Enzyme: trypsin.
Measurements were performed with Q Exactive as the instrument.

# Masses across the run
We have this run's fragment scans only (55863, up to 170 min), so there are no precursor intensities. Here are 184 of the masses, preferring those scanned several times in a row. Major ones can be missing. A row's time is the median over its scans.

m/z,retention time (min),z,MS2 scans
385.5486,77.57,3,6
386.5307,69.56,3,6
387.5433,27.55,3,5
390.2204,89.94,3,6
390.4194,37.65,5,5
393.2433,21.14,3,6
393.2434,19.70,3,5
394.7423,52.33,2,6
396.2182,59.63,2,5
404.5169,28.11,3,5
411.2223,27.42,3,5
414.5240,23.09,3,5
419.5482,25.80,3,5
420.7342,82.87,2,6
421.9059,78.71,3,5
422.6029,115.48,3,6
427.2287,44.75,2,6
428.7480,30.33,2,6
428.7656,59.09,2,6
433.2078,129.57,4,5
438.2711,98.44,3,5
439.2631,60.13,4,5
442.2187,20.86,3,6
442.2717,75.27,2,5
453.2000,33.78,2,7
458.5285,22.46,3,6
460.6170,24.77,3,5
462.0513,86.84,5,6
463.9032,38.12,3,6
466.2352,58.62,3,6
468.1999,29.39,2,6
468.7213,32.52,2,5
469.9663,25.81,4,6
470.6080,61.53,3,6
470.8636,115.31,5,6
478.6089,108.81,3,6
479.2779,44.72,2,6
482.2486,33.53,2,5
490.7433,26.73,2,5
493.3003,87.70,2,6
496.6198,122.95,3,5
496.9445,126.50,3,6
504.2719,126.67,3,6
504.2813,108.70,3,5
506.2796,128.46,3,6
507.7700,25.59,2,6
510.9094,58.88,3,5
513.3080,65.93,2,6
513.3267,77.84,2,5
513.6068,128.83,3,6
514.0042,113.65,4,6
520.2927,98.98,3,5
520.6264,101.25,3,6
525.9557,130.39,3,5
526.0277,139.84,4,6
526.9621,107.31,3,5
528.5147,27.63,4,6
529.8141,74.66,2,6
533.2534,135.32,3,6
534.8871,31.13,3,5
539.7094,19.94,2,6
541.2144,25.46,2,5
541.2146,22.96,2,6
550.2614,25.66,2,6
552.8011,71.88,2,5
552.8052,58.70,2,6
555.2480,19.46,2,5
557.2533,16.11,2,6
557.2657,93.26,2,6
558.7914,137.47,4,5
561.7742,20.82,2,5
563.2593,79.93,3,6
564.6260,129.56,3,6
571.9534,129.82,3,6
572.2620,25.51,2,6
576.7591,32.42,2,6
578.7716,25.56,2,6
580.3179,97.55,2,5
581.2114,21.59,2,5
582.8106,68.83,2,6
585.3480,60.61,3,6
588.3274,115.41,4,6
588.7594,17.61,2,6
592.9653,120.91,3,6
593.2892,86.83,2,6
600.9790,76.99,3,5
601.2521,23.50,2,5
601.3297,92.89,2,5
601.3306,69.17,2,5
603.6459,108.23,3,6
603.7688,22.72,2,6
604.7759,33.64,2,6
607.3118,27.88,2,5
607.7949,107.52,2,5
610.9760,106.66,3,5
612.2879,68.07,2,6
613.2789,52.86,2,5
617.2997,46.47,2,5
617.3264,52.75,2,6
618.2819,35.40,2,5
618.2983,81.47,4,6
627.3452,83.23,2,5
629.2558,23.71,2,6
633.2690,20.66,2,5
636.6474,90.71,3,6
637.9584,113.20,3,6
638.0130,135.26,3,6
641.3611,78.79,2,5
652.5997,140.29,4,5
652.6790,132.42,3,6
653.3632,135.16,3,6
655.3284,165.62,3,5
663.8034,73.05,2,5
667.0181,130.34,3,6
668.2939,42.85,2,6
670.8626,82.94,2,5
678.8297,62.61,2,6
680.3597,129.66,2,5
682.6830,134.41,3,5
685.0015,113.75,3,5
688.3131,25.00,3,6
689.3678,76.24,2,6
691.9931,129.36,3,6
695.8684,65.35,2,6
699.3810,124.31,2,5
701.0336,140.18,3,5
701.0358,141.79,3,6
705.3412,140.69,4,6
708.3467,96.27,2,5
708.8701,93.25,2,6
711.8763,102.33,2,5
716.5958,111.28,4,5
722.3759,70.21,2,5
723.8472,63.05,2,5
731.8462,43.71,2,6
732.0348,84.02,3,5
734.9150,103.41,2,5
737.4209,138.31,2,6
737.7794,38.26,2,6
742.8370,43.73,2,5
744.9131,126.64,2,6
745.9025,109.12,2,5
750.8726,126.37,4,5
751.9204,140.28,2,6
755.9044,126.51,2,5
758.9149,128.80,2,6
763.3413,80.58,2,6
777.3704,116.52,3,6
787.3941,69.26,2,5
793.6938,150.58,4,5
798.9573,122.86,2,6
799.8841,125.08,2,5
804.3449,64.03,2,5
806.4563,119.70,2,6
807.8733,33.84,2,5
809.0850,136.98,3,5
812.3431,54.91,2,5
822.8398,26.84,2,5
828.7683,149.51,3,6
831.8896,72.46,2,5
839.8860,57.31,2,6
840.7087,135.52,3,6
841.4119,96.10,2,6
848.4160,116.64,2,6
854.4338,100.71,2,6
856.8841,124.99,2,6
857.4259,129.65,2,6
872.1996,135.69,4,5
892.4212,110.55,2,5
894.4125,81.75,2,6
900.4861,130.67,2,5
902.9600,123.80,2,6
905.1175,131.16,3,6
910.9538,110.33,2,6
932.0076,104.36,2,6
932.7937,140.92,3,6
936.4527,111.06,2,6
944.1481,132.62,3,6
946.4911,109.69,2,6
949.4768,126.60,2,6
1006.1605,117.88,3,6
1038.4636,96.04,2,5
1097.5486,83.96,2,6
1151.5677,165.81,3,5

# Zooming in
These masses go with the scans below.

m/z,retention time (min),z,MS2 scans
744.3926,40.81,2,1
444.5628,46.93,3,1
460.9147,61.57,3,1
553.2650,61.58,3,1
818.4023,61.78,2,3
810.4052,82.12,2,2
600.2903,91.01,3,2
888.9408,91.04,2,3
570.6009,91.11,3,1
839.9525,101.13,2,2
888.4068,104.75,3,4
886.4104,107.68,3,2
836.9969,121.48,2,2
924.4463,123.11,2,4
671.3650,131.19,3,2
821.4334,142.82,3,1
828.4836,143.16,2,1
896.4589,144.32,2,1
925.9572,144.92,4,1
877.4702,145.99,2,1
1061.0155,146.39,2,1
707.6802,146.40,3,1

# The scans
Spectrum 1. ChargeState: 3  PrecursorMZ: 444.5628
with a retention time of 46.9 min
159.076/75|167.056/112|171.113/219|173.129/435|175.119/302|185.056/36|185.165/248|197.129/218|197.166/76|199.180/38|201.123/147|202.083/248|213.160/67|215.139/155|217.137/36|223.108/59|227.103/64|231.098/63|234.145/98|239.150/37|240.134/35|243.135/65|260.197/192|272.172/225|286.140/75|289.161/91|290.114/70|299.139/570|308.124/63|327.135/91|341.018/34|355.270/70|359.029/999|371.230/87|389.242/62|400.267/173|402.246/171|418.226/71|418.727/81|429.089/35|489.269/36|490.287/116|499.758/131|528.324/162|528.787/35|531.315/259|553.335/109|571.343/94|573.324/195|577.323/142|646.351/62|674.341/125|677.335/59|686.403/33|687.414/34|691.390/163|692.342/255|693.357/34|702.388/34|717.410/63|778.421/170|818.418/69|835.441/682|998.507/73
What each peak is:
y1 175.119
y2 272.172
y3 400.267
y4 528.324
y5 691.390
y6 778.421
y7 835.441
y7++ 418.226
y8 998.507
y8++ 499.758
b2 171.113
y7-NH3 818.418
int. YGS-H2O 290.114
int. YGS 308.124
Possible peptides: {"GIYYGSYQKPR": "50%", "GLYYGSYQKPR": "50%"}

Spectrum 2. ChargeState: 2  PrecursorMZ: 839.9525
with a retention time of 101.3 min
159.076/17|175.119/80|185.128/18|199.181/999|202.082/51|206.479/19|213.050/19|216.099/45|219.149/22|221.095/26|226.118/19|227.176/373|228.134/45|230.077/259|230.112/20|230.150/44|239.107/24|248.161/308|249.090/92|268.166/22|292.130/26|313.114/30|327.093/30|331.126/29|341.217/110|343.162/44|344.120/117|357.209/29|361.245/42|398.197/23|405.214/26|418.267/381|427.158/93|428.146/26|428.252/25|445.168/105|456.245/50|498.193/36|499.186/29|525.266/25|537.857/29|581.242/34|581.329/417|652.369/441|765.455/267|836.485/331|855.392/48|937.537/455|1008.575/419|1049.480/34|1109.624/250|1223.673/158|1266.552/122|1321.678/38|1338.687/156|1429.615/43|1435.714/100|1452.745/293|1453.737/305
What each peak is:
y2 248.161
y3 361.245
y4 418.267
y5 581.329
y6 652.369
y7 765.455
y8 836.485
y9 937.537
y10 1008.575
y11 1109.624
y12 1223.673
y13 1338.687
y14 1452.745
b2 227.176
b3 341.217
b4 456.245
y2-H2O 230.150
y13-NH3 1321.678
y14-NH3 1435.714
a2 199.181
a4 428.252
int. AL 185.128
int. ND-CO 202.082
int. NT 216.099
int. IN 228.134
int. ND 230.077
int. AYG 292.130
int. DNT-H2O 313.114
int. DNT 331.126
int. IND 343.162
int. NDN 344.120
int. LAYG 405.214
int. NDNT 445.168
y14 iso1 1453.737
Possible peptides: {"LINDNTATALAYGITK": "99%"}

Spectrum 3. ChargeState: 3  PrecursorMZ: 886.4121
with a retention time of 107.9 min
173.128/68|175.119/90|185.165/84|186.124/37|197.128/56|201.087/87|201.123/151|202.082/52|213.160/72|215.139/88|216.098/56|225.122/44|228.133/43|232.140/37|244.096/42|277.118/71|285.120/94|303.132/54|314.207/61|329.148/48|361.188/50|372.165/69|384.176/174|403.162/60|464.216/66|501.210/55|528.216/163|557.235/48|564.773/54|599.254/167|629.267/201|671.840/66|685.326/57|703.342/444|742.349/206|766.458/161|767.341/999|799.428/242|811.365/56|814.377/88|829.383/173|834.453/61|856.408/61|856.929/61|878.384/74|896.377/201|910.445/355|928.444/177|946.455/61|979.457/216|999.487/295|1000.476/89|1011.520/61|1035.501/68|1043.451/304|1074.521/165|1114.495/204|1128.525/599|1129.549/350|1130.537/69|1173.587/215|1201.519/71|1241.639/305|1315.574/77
What each peak is:
y5 599.254
y7 767.341
y7++ 384.176
y8 896.377
y9 1043.451
y10 1114.495
y11 1201.519
y12 1315.574
b3 372.165
b4 501.210
b5 629.267
b6 742.349
b7 829.383
b8 928.444
b9 999.487
b10 1128.525
b10++ 564.773
b11 1241.639
b12++ 671.840
y2-NH3 201.123
y7-CH4SO 703.342
y8-H2O 878.384
y9-CH4SO 979.457
b7-H2O 811.365
b8-H2O 910.445
int. IT-H2O 197.128
int. AE 201.087
int. NS 202.082
int. IT 215.139
int. TN 216.098
int. FE 277.118
int. TNS-H2O 285.120
int. TNS 303.132
int. PASM[Oxidation] 403.162
Possible peptides: {"AYHEQLSVAEITNSAFEPASM[Oxidation]M[Oxidation]AK": "99%"}

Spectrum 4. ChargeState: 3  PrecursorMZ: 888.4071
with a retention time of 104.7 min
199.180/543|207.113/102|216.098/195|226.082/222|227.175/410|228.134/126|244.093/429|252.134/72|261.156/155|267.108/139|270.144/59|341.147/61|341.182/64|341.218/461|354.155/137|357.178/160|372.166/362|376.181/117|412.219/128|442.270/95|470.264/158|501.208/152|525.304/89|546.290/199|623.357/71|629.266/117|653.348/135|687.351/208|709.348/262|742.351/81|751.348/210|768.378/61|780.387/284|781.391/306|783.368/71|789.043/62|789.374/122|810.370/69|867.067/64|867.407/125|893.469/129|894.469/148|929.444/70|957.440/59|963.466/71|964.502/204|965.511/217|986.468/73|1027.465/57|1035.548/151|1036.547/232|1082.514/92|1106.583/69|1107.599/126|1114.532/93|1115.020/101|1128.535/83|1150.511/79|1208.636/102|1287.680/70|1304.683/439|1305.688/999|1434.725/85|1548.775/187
What each peak is:
y7 751.348
y7++ 376.181
y9 1027.465
b3 372.166
b4 501.208
b5 629.266
b6 742.351
b10 1150.511
b14++ 783.368
y7-CH4SO 687.351
y9-CH4SO 963.466
b3-H2O 354.155
b15-NH3++ 810.370
a2 207.113
Possible peptides: {"AYHEQLSVAEITNSAFEPASMM[Oxidation]AK + a sodium ion in place of a proton (+21.982 Da) (site open)": "20%", "AYHEQLSVAEITNSAFEPASM[Oxidation]MAK + a sodium ion in place of a proton (+21.982 Da) (site open)": "20%"}

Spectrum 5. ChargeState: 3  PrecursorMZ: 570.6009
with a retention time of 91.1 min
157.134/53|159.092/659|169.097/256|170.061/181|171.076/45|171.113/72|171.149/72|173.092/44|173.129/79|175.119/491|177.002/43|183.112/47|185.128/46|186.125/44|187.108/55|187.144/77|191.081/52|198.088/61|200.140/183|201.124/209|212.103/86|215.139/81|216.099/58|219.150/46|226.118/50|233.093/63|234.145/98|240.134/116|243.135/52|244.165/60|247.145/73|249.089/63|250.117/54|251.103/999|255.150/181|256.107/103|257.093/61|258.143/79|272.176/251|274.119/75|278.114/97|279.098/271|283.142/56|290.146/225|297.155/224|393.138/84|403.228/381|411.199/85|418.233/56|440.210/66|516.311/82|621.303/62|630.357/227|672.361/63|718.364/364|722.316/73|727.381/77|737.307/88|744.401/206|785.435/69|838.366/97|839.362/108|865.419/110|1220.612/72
What each peak is:
y1 175.119
y2 290.146
y3 403.228
y4 516.311
y5 630.357
y6 744.401
y10 1220.612
b2 279.098
b3 393.138
y6-NH3 727.381
a2 251.103
int. NPA 283.142
int. PAQ 297.155
int. NPAQ 411.199
Possible peptides: {"DYNPAQNYNNLLDR": "99%"}

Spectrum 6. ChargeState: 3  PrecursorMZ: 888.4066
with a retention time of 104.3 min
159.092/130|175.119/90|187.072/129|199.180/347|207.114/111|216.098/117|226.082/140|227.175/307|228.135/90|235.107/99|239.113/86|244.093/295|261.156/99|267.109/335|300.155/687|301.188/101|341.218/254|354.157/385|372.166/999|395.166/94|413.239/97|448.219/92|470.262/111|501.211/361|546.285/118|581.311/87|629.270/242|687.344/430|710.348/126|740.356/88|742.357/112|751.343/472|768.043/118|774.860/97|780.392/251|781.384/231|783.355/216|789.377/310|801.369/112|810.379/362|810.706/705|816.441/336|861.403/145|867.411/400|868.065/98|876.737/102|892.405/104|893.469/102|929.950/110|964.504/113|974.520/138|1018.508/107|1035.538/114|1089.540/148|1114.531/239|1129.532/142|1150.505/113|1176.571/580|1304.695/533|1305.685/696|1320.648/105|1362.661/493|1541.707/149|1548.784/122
What each peak is:
y7 751.343
b2 235.107
b3 372.166
b4 501.211
b5 629.270
b6 742.357
b10 1150.505
b14++ 783.355
b16++ 892.405
y3-CH4SO 301.188
y7-CH4SO 687.344
b3-H2O 354.157
b14-NH3++ 774.860
b15-NH3++ 810.379
a2 207.114
int. HEQ 395.166
Possible peptides: {"AYHEQLSVAEITNSAFEPASMM[Oxidation]AK + a sodium ion in place of a proton (+21.982 Da) (site open)": "20%", "AYHEQLSVAEITNSAFEPASM[Oxidation]MAK plus a sodium ion in place of a proton (+21.982 Da), site not determined": "20%"}

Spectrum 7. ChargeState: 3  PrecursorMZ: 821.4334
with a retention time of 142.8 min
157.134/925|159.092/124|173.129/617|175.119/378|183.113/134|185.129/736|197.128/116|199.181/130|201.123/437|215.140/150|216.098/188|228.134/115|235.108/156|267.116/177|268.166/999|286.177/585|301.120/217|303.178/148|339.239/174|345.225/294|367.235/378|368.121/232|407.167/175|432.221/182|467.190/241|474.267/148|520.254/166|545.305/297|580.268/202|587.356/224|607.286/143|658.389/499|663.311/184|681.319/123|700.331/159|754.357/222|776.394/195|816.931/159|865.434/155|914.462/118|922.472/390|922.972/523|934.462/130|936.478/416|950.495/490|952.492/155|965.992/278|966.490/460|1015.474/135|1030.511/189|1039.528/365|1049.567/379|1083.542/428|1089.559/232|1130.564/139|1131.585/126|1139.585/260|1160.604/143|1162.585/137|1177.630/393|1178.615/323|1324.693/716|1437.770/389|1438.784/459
What each peak is:
y1 175.119
y3 345.225
y4 474.267
y5 587.356
y6 658.389
y8 950.495
y9 1049.567
y10 1177.630
y11 1324.693
y12 1437.770
y16++ 922.472
y17++ 965.992
y18++ 1039.528
y20++ 1139.585
b2 185.129
b3 286.177
y10-NH3 1160.604
y15-NH3++ 865.434
y18-H2O++ 1030.511
b3-H2O 268.166
b4-H2O 367.235
a2 157.134
int. TV-CO 173.129
int. TV-H2O 183.113
int. IT-H2O 197.128
int. TV 201.123
int. IT 215.140
int. QV 228.134
int. FS 235.108
int. PDGH 407.167
int. PDGHL 520.254
y16++ iso1 922.972
y17++ iso1 966.490
y12 iso1 1438.784
Possible peptides: {"AITVFSPDGHLFQVEYALEAVR": "90%"}

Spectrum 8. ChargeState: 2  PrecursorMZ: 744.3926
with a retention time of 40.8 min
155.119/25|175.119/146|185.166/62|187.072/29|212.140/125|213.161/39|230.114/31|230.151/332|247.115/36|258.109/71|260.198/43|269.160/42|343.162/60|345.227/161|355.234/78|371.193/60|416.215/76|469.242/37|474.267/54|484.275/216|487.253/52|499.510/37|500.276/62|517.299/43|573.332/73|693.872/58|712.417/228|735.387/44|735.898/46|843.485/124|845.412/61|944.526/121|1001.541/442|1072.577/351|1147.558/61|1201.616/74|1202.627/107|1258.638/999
What each peak is:
y1 175.119
y3 345.227
y4 474.267
y5 573.332
y9 944.526
y10 1001.541
y11 1072.577
y12 1201.616
y13 1258.638
y14++ 693.872
b2 230.151
b4 416.215
b5 487.253
b2-H2O 212.140
b3-H2O 269.160
b5-H2O 469.242
b8-NH3++ 343.162
p-H2O++ 735.387
int. GE 187.072
int. AGT 230.114
int. GEA 258.109
y12 iso1 1202.627
Possible peptides: {"TKGEAGTGNVVEAVR": "99%"}

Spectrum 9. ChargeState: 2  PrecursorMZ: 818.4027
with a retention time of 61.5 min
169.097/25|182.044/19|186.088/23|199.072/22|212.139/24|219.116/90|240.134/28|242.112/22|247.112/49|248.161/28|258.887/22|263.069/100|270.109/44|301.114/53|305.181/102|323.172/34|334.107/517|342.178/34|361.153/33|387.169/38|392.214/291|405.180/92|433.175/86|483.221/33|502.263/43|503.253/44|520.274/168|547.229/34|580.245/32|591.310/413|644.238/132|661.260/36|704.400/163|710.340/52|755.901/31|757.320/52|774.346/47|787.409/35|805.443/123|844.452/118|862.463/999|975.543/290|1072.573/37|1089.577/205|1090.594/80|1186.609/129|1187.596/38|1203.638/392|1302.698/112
What each peak is:
y2 248.161
y3 305.181
y4 392.214
y5 520.274
y6 591.310
y7 704.400
y8 805.443
y9 862.463
y10 975.543
y11 1089.577
y12 1203.638
y13 1302.698
b3 334.107
b4 433.175
b6 661.260
b7 774.346
y5-H2O 502.263
y5-NH3 503.253
y9-H2O 844.452
y11-NH3 1072.573
y12-NH3 1186.609
b3-CH4SO 270.109
b5-CH4SO 483.221
b6-NH3 644.238
b7-NH3 757.320
a4 405.180
int. M[Oxidation]V-CO 219.116
int. M[Oxidation]V 247.112
int. DM[Oxidation] 263.069
int. NNL 342.178
int. M[Oxidation]VN 361.153
Possible peptides: {"ADM[Oxidation]VNNLGTIAQSGTK": "99%"}

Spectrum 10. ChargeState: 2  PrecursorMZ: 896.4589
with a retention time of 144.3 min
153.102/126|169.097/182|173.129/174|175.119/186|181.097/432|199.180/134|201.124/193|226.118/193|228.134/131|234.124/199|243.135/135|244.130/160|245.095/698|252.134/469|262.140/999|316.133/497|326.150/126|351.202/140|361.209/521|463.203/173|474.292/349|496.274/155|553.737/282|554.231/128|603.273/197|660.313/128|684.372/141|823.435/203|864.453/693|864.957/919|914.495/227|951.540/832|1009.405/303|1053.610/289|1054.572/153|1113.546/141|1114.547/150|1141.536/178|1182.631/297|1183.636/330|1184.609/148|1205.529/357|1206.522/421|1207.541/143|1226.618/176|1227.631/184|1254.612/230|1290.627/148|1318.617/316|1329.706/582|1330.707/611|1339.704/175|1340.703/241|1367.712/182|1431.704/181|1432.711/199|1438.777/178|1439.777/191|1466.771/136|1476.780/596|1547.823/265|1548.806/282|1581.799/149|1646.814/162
What each peak is:
y2 262.140
y3 361.209
y4 474.292
y10 1182.631
y11 1329.706
y12 1476.780
y13 1547.823
b2 245.095
b3 316.133
b4 463.203
b8 1009.405
b10 1205.529
b11 1318.617
b12 1431.704
y2-H2O 244.130
b2-CH4SO 181.097
b3-CH4SO 252.134
b10-CH4SO 1141.536
b11-CH4SO 1254.612
b13-CH4SO 1466.771
b14-CH4SO 1581.799
a11 1290.627
p-CH4SO++ 864.453
p-CH4SO++ iso1 864.957
y10 iso1 1183.636
b10 iso1 1206.522
y11 iso1 1330.707
b12 iso1 1432.711
Possible peptides: {"M[Oxidation]PAFFETFPVILVDK with a sodium ion in place of a proton (+21.982 Da); the site is not settled": "85%"}

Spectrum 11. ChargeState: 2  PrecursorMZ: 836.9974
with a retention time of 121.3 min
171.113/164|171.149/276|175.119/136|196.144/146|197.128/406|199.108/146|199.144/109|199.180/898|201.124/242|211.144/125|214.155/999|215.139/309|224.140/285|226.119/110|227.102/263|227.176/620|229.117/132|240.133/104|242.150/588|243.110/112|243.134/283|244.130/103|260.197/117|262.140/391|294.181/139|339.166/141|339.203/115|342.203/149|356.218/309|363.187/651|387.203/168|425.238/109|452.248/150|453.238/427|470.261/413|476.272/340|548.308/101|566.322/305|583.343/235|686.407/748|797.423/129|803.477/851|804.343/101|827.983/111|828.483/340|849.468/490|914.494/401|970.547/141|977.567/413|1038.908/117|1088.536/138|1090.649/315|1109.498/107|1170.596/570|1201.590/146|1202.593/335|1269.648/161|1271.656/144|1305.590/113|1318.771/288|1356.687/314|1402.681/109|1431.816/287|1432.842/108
What each peak is:
y2 262.140
y3 363.187
y4 476.272
y6 686.407
y7 849.468
y7++ 425.238
y8 977.567
y9 1090.649
y11 1318.771
b2 242.150
b4 470.261
b5 583.343
y2-H2O 244.130
b2-H2O 224.140
b4-H2O 452.248
b4-NH3 453.238
b5-NH3 566.322
a2 214.155
p-NH3++ 828.483
int. IT-H2O 197.128
int. II-CO 199.180
int. ID-CO 201.124
int. PI 211.144
int. IT 215.139
int. II 227.176
int. ID 229.117
int. IID 342.203
Possible peptides: {"QIIDLIKYPIITDK": "99%"}

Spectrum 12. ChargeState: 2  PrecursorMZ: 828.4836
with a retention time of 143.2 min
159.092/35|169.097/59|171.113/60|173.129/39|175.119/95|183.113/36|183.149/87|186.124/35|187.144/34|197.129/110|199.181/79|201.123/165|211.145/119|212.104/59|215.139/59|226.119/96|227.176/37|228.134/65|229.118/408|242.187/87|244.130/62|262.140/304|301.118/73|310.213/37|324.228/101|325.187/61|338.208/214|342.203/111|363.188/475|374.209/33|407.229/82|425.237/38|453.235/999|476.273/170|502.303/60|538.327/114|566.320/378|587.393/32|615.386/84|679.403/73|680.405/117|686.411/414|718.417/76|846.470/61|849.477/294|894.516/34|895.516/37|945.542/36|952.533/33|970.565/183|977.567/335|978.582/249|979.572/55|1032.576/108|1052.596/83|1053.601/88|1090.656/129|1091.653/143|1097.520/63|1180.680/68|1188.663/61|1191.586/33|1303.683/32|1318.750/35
Against scan 11, the neutral mass is about 17.03 Da lighter. Shared peaks include scan 11's y3, y4, y6, y7, y7++, y8, y9 and y11. Shifted by that mass: that scan's b4 to 453.235, b5 to 566.320.
What each peak is:
y2 262.140
y3 363.188
y4 476.273
y6 686.411
y7 849.477
y7++ 425.237
y8 977.567
y9 1090.656
y11 1318.750
b3 338.208
b4 453.235
b5 566.320
b6 679.403
b8 970.565
y2-H2O 244.130
a2 197.129
a3 310.213
a5 538.327
int. PI-CO 183.149
int. IT-CO 187.144
int. II-CO 199.181
int. ID-CO 201.123
int. PI 211.145
int. IT 215.139
int. II 227.176
int. ID 229.118
int. IK 242.187
int. PII 324.228
int. IID 342.203
int. YPI 374.209
int. IKYP 502.303
y9 iso1 1091.653
Possible peptides: {"[Gln->pyro-Glu]-QIIDLIKYPIITDK": "99%"}

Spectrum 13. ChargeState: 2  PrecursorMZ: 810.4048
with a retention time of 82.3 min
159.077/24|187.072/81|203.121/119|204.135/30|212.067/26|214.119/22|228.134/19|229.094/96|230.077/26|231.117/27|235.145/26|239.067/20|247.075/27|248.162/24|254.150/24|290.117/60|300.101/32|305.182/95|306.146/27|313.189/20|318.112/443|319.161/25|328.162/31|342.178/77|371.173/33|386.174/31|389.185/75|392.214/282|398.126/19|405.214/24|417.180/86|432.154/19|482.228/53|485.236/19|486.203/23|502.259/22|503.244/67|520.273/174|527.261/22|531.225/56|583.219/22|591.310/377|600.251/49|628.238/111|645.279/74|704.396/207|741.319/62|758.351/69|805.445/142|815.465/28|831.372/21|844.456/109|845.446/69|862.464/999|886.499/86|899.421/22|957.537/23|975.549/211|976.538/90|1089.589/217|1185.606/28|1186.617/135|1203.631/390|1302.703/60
Compared with scan 9, this peptide measures about 16.00 Da lighter. Recurring here: that scan's y6, y7, y8, y9, y10, y11, y12 and y13. Shifted by that mass: scan 9's b3 to 318.112, b4 to 417.180, b7 to 758.351.
What each peak is:
y2 248.162
y3 305.182
y4 392.214
y5 520.273
y6 591.310
y7 704.396
y8 805.445
y9 862.464
y10 975.549
y11 1089.589
y12 1203.631
y13 1302.703
b2 187.072
b3 318.112
b4 417.180
b5 531.225
b7 758.351
y5-H2O 502.259
y5-NH3 503.244
y9-H2O 844.456
y10-H2O 957.537
y12-NH3 1186.617
b3-H2O 300.101
b6-NH3 628.238
b7-NH3 741.319
a2 159.077
a3 290.117
a4 389.185
int. MV-CO 203.121
int. VN 214.119
int. NL 228.134
int. NN 229.094
int. MV 231.117
int. DM 247.075
int. IAQ 313.189
int. VNN 328.162
int. NNL 342.178
Possible peptides: {"ADMVNNLGTIAQSGTK": "99%"}

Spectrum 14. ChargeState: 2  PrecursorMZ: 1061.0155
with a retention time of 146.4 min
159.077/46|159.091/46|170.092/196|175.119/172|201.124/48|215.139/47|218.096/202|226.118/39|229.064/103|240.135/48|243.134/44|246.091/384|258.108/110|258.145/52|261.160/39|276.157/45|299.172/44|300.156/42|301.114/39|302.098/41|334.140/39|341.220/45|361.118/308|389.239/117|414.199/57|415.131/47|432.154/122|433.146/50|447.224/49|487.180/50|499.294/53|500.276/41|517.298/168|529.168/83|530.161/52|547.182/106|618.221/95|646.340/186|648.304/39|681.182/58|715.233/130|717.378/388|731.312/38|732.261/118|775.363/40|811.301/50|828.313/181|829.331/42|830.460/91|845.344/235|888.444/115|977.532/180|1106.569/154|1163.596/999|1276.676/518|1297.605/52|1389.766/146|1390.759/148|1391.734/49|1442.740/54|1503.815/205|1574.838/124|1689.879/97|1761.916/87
What each peak is:
y2 276.157
y3 389.239
y4 517.298
y5 646.340
y6 717.378
y7 830.460
y8 977.532
y9 1106.569
y10 1163.596
y11 1276.676
y12 1389.766
y13 1503.815
y14 1574.838
y15 1689.879
b2 246.091
b3 361.118
b4 432.154
b5 547.182
b6 618.221
b7 732.261
b8 845.344
y2-H2O 258.145
y4-H2O 499.294
y4-NH3 500.276
b2-NH3 229.064
b4-NH3 415.131
b5-H2O 529.168
b5-NH3 530.161
b7-NH3 715.233
b8-NH3 828.313
a2 218.096
int. LE-CO 215.139
int. LE 243.134
int. EQ 258.108
int. FI 261.160
int. ANL 299.172
int. IGE 300.156
int. DAN 301.114
int. DAD 302.098
int. GEF 334.140
int. NLI 341.220
int. DANL 414.199
int. IGEF 447.224
y12 iso1 1390.759
Possible peptides: {"NMDADANLIGEFIAEQLEK": "99%"}

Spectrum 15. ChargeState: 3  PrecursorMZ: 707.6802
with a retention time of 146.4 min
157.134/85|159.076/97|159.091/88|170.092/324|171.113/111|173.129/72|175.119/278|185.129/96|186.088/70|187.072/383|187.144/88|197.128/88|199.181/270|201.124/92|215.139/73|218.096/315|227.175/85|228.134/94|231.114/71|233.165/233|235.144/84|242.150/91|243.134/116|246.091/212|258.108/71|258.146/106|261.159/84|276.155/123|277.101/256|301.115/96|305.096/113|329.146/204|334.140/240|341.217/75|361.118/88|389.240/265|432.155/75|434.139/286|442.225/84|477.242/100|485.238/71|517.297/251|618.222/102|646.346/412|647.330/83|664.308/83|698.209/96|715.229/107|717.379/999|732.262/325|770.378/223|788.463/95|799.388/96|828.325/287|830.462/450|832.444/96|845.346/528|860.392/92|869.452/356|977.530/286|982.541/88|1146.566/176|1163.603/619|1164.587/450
Same neutral mass as scan 14, in a different charge state and at about the same time. Shared peaks include that scan's y2, y3, y4, y5, y6, y7, y8 and y10.
What each peak is:
y2 276.155
y3 389.240
y4 517.297
y5 646.346
y6 717.379
y7 830.462
y8 977.530
y10 1163.603
b2 246.091
b3 361.118
b4 432.155
b6 618.222
b7 732.262
b8 845.346
y2-H2O 258.146
y10-NH3 1146.566
b7-NH3 715.229
b8-NH3 828.325
a2 218.096
int. IA-CO 157.134
int. DA-CO 159.076
int. IG 171.113
int. IA 185.129
int. AN 186.088
int. DA 187.072
int. LI-CO 199.181
int. LE-CO 215.139
int. LI 227.175
int. NL 228.134
int. FI-CO 233.165
int. QL 242.150
int. LE 243.134
int. EQ 258.108
int. FI 261.159
int. DAN 301.115
int. AEQ 329.146
int. GEF 334.140
int. NLI 341.217
Possible peptides: {"NMDADANLIGEFIAEQLEK": "99%"}

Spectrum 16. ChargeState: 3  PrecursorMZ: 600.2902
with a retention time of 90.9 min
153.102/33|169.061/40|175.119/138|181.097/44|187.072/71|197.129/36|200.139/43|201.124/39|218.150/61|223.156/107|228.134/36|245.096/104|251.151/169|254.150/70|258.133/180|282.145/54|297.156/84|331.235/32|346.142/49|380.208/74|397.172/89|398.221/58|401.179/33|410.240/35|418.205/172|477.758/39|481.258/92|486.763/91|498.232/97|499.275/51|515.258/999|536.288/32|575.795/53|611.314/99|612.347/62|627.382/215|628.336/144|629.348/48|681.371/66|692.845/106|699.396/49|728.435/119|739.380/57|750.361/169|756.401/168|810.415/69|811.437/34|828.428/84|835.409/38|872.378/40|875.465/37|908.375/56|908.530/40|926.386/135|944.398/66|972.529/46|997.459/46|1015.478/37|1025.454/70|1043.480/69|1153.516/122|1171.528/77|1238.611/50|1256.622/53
What each peak is: none
Possible peptides: no confident match

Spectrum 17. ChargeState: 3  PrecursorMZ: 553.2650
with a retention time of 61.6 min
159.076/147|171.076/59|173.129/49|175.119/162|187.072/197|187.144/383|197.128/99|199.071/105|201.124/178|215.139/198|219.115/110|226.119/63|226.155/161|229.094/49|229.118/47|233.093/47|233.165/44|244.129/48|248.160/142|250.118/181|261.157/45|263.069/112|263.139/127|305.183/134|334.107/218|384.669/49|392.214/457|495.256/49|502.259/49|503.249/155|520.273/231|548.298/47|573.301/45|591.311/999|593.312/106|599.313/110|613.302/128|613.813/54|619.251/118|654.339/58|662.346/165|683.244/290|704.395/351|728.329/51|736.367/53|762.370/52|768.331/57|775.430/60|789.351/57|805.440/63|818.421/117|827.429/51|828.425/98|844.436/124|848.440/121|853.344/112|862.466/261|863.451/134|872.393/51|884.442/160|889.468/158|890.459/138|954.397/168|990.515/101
What each peak is: none
Possible peptides: none found

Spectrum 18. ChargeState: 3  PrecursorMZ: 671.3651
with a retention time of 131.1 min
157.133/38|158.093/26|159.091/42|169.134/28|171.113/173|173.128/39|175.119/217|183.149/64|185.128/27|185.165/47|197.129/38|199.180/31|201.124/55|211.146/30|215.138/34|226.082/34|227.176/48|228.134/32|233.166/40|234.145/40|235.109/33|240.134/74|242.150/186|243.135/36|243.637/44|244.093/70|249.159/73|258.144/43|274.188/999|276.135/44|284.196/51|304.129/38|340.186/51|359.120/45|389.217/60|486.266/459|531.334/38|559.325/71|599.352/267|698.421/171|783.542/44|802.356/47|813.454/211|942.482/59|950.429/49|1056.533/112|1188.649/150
What each peak is:
y1 175.119
y2 274.188
y3 389.217
y4 486.266
y4++ 243.637
y5 599.352
y6 698.421
y7 813.454
y8 942.482
y9 1056.533
b2 171.113
b3 284.196
b5 559.325
y1-NH3 158.093
int. IP-CO 183.149
int. IP 211.146
int. NE-H2O 226.082
int. IQ 242.150
int. NE 244.093
int. QF 276.135
int. NED 359.120
Possible peptides: {"AVIQFIQGVNEDVIPDVR": "99%"}

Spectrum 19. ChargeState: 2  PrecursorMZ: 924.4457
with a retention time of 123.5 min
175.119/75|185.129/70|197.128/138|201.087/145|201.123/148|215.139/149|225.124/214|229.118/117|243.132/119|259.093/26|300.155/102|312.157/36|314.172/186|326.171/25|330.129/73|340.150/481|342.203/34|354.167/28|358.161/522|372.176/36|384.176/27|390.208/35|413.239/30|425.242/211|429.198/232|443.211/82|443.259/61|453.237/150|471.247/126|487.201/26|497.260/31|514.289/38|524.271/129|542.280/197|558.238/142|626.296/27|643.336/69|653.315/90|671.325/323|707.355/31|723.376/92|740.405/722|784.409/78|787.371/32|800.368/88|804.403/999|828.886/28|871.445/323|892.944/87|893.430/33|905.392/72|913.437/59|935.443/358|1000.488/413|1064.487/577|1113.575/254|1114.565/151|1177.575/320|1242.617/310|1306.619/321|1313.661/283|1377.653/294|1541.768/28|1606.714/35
What each peak is: none
Possible peptides: not identified

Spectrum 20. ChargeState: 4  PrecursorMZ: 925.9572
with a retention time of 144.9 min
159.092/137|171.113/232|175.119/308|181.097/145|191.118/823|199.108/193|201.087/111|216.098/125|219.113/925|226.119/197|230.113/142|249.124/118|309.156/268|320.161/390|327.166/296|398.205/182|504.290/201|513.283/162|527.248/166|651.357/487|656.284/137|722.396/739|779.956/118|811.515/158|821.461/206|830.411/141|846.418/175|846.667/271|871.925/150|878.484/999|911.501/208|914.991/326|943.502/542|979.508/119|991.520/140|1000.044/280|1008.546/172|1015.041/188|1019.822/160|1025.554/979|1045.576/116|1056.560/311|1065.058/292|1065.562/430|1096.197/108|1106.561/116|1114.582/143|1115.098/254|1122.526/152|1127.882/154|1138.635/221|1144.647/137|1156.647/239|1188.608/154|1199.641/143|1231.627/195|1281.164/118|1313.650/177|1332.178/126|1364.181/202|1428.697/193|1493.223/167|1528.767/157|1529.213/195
What each peak is:
y1 175.119
y4 504.290
y5 651.357
y6 722.396
y7 821.461
y8 878.484
y9 1025.554
y9++ 513.283
y18++ 1065.058
y19++ 1114.582
y21++ 1231.627
y29+++ 1127.882
b2 219.113
b3 320.161
a2 191.118
int. VA 171.113
int. TP-H2O 181.097
int. TP 199.108
int. AE 201.087
int. SQ 216.098
int. TQ 230.113
int. FT 249.124
int. PTQ-H2O 309.156
int. PTQ 327.166
int. PTQA 398.205
int. PTQAE 527.248
imm(W) 159.092
y18++ iso1 1065.562
Possible peptides: {"AFTPTQAEETYSM[Oxidation]VTANR[Methyl]FWSQVFGVAFSNKR": "25%"}

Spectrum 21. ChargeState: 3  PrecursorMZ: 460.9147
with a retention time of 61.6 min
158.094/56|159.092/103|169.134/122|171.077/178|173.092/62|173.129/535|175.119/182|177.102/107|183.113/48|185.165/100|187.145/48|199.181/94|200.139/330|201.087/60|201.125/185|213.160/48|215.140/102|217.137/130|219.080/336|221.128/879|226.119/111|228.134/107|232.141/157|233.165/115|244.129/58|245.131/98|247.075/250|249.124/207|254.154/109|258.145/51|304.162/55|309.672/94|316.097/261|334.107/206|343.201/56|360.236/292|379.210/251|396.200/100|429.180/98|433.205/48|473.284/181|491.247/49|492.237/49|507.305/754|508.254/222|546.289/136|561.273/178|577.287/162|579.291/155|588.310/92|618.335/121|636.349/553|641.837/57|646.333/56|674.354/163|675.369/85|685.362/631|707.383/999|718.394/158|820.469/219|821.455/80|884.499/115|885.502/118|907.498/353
What each peak is:
y3 360.236
y4 507.305
y4++ 254.154
y5 636.349
y6 707.383
y7 820.469
y8 907.498
y10++ 577.287
b3 343.201
b5 561.273
b6 674.354
y5-H2O 618.335
y5-H2O++ 309.672
int. DMS-H2O 316.097
int. DMS 334.107
Possible peptides: {"VKDMSLAEFGRK": "99%"}

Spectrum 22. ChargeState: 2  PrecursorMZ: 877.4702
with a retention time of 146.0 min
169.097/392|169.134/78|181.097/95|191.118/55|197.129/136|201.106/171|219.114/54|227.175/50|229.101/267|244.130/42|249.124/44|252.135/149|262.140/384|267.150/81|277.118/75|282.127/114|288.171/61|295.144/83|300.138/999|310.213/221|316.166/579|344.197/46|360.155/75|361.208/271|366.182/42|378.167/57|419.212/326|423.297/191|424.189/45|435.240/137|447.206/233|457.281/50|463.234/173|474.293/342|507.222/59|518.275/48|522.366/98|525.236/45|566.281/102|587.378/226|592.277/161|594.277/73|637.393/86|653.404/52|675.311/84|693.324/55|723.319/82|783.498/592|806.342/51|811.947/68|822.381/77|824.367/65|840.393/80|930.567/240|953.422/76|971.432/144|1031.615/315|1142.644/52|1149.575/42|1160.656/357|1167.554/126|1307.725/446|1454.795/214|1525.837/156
Against scan 10, the neutral mass is about 37.98 Da lighter. The peaks in common include that scan's y2, y3 and y4. Shifted by that mass: scan 10's b8 to 971.432, b10 to 1167.554.
What each peak is:
y2 262.140
y3 361.208
y4 474.293
y5 587.378
y7 783.498
y8 930.567
y9 1031.615
y10 1160.656
y11 1307.725
y12 1454.795
y13 1525.837
y14++ 811.947
b2 229.101
b3 300.138
b4 447.206
b5 594.277
b6 723.319
b7 824.367
b8 971.432
b10 1167.554
y2-H2O 244.130
y10-H2O 1142.644
b3-H2O 282.127
b8-H2O 953.422
a2 201.106
a4 419.212
a5 566.281
int. PA 169.097
int. PV-CO 169.134
int. AF-CO 191.118
int. PV 197.129
int. AF 219.114
int. IL 227.175
int. TF 249.124
int. FF-CO 267.150
int. FE 277.118
int. FF 295.144
int. PVI 310.213
int. PAF 316.166
int. FPV 344.197
int. FET-H2O 360.155
int. AFF 366.182
int. FET 378.167
int. PVIL 423.297
int. FFE 424.189
int. FPVI 457.281
int. PAFF 463.234
int. PVILV 522.366
int. FFET 525.236
int. PAFFE 592.277
int. PVILVD 637.393
int. PAFFET 693.324
Possible peptides: {"MPAFFETFPVILVDK": "90%"}

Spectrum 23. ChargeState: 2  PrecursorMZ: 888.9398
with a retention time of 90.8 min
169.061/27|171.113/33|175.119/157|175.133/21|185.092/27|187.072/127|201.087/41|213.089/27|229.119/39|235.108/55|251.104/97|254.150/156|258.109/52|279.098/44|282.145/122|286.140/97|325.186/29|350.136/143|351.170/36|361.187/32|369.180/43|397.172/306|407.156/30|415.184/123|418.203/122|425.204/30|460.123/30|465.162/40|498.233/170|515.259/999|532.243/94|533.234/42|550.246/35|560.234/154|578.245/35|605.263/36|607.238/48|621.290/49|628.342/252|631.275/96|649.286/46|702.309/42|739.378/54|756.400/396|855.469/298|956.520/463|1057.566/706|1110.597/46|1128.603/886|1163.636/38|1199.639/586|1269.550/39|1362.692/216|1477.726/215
What each peak is:
y1 175.119
y3 361.187
y4 418.203
y5 515.259
y6 628.342
y7 756.400
y8 855.469
y9 956.520
y10 1057.566
y11 1128.603
y12 1199.639
y13 1362.692
y14 1477.726
y14++ 739.378
b2 187.072
b4 415.184
b5 578.245
b6 649.286
y5-NH3 498.233
y11-H2O 1110.597
b2-H2O 169.061
b3-H2O 282.145
b4-H2O 397.172
b5-H2O 560.234
b6-H2O 631.275
b7-H2O 702.309
a6 621.290
int. GL 171.113
int. LD 229.119
int. YA 235.108
int. DY-CO 251.104
int. DY 279.098
int. GLD 286.140
int. LPGG 325.186
int. DYA 350.136
Possible peptides: {"EGLDYAATTVQLPGGER": "99%"}

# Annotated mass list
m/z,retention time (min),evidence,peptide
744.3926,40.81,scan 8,TKGEAGTGNVVEAVR
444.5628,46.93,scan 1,GIYYGSYQKPR (I or L uncertain)
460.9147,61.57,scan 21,VKDMSLAEFGRK
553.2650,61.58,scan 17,unassigned
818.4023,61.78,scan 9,ADM[Oxidation]VNNLGTIAQSGTK
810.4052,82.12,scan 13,ADMVNNLGTIAQSGTK
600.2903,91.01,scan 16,unassigned
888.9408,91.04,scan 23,EGLDYAATTVQLPGGER
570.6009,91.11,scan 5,DYNPAQNYNNLLDR
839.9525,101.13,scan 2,LINDNTATALAYGITK
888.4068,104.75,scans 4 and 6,AYHEQLSVAEITNSAFEPASMM[Oxidation]AK + a sodium ion in place of a proton (+21.982 Da) (site open) (only a guess)
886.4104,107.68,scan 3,AYHEQLSVAEITNSAFEPASM[Oxidation]M[Oxidation]AK
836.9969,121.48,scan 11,QIIDLIKYPIITDK
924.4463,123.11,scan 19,unassigned
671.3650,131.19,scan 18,AVIQFIQGVNEDVIPDVR
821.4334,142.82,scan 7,AITVFSPDGHLFQVEYALEAVR
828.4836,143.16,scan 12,[Gln->pyro-Glu]-QIIDLIKYPIITDK
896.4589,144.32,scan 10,"M[Oxidation]PAFFETFPVILVDK plus a sodium ion in place of a proton (+21.982 Da), site not determined"
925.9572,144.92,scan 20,AFTPTQAEETYSM[Oxidation]VTANR[Methyl]FWSQVFGVAFSNKR (only a guess)
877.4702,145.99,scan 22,MPAFFETFPVILVDK
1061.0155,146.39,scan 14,NMDADANLIGEFIAEQLEK
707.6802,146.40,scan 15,NMDADANLIGEFIAEQLEK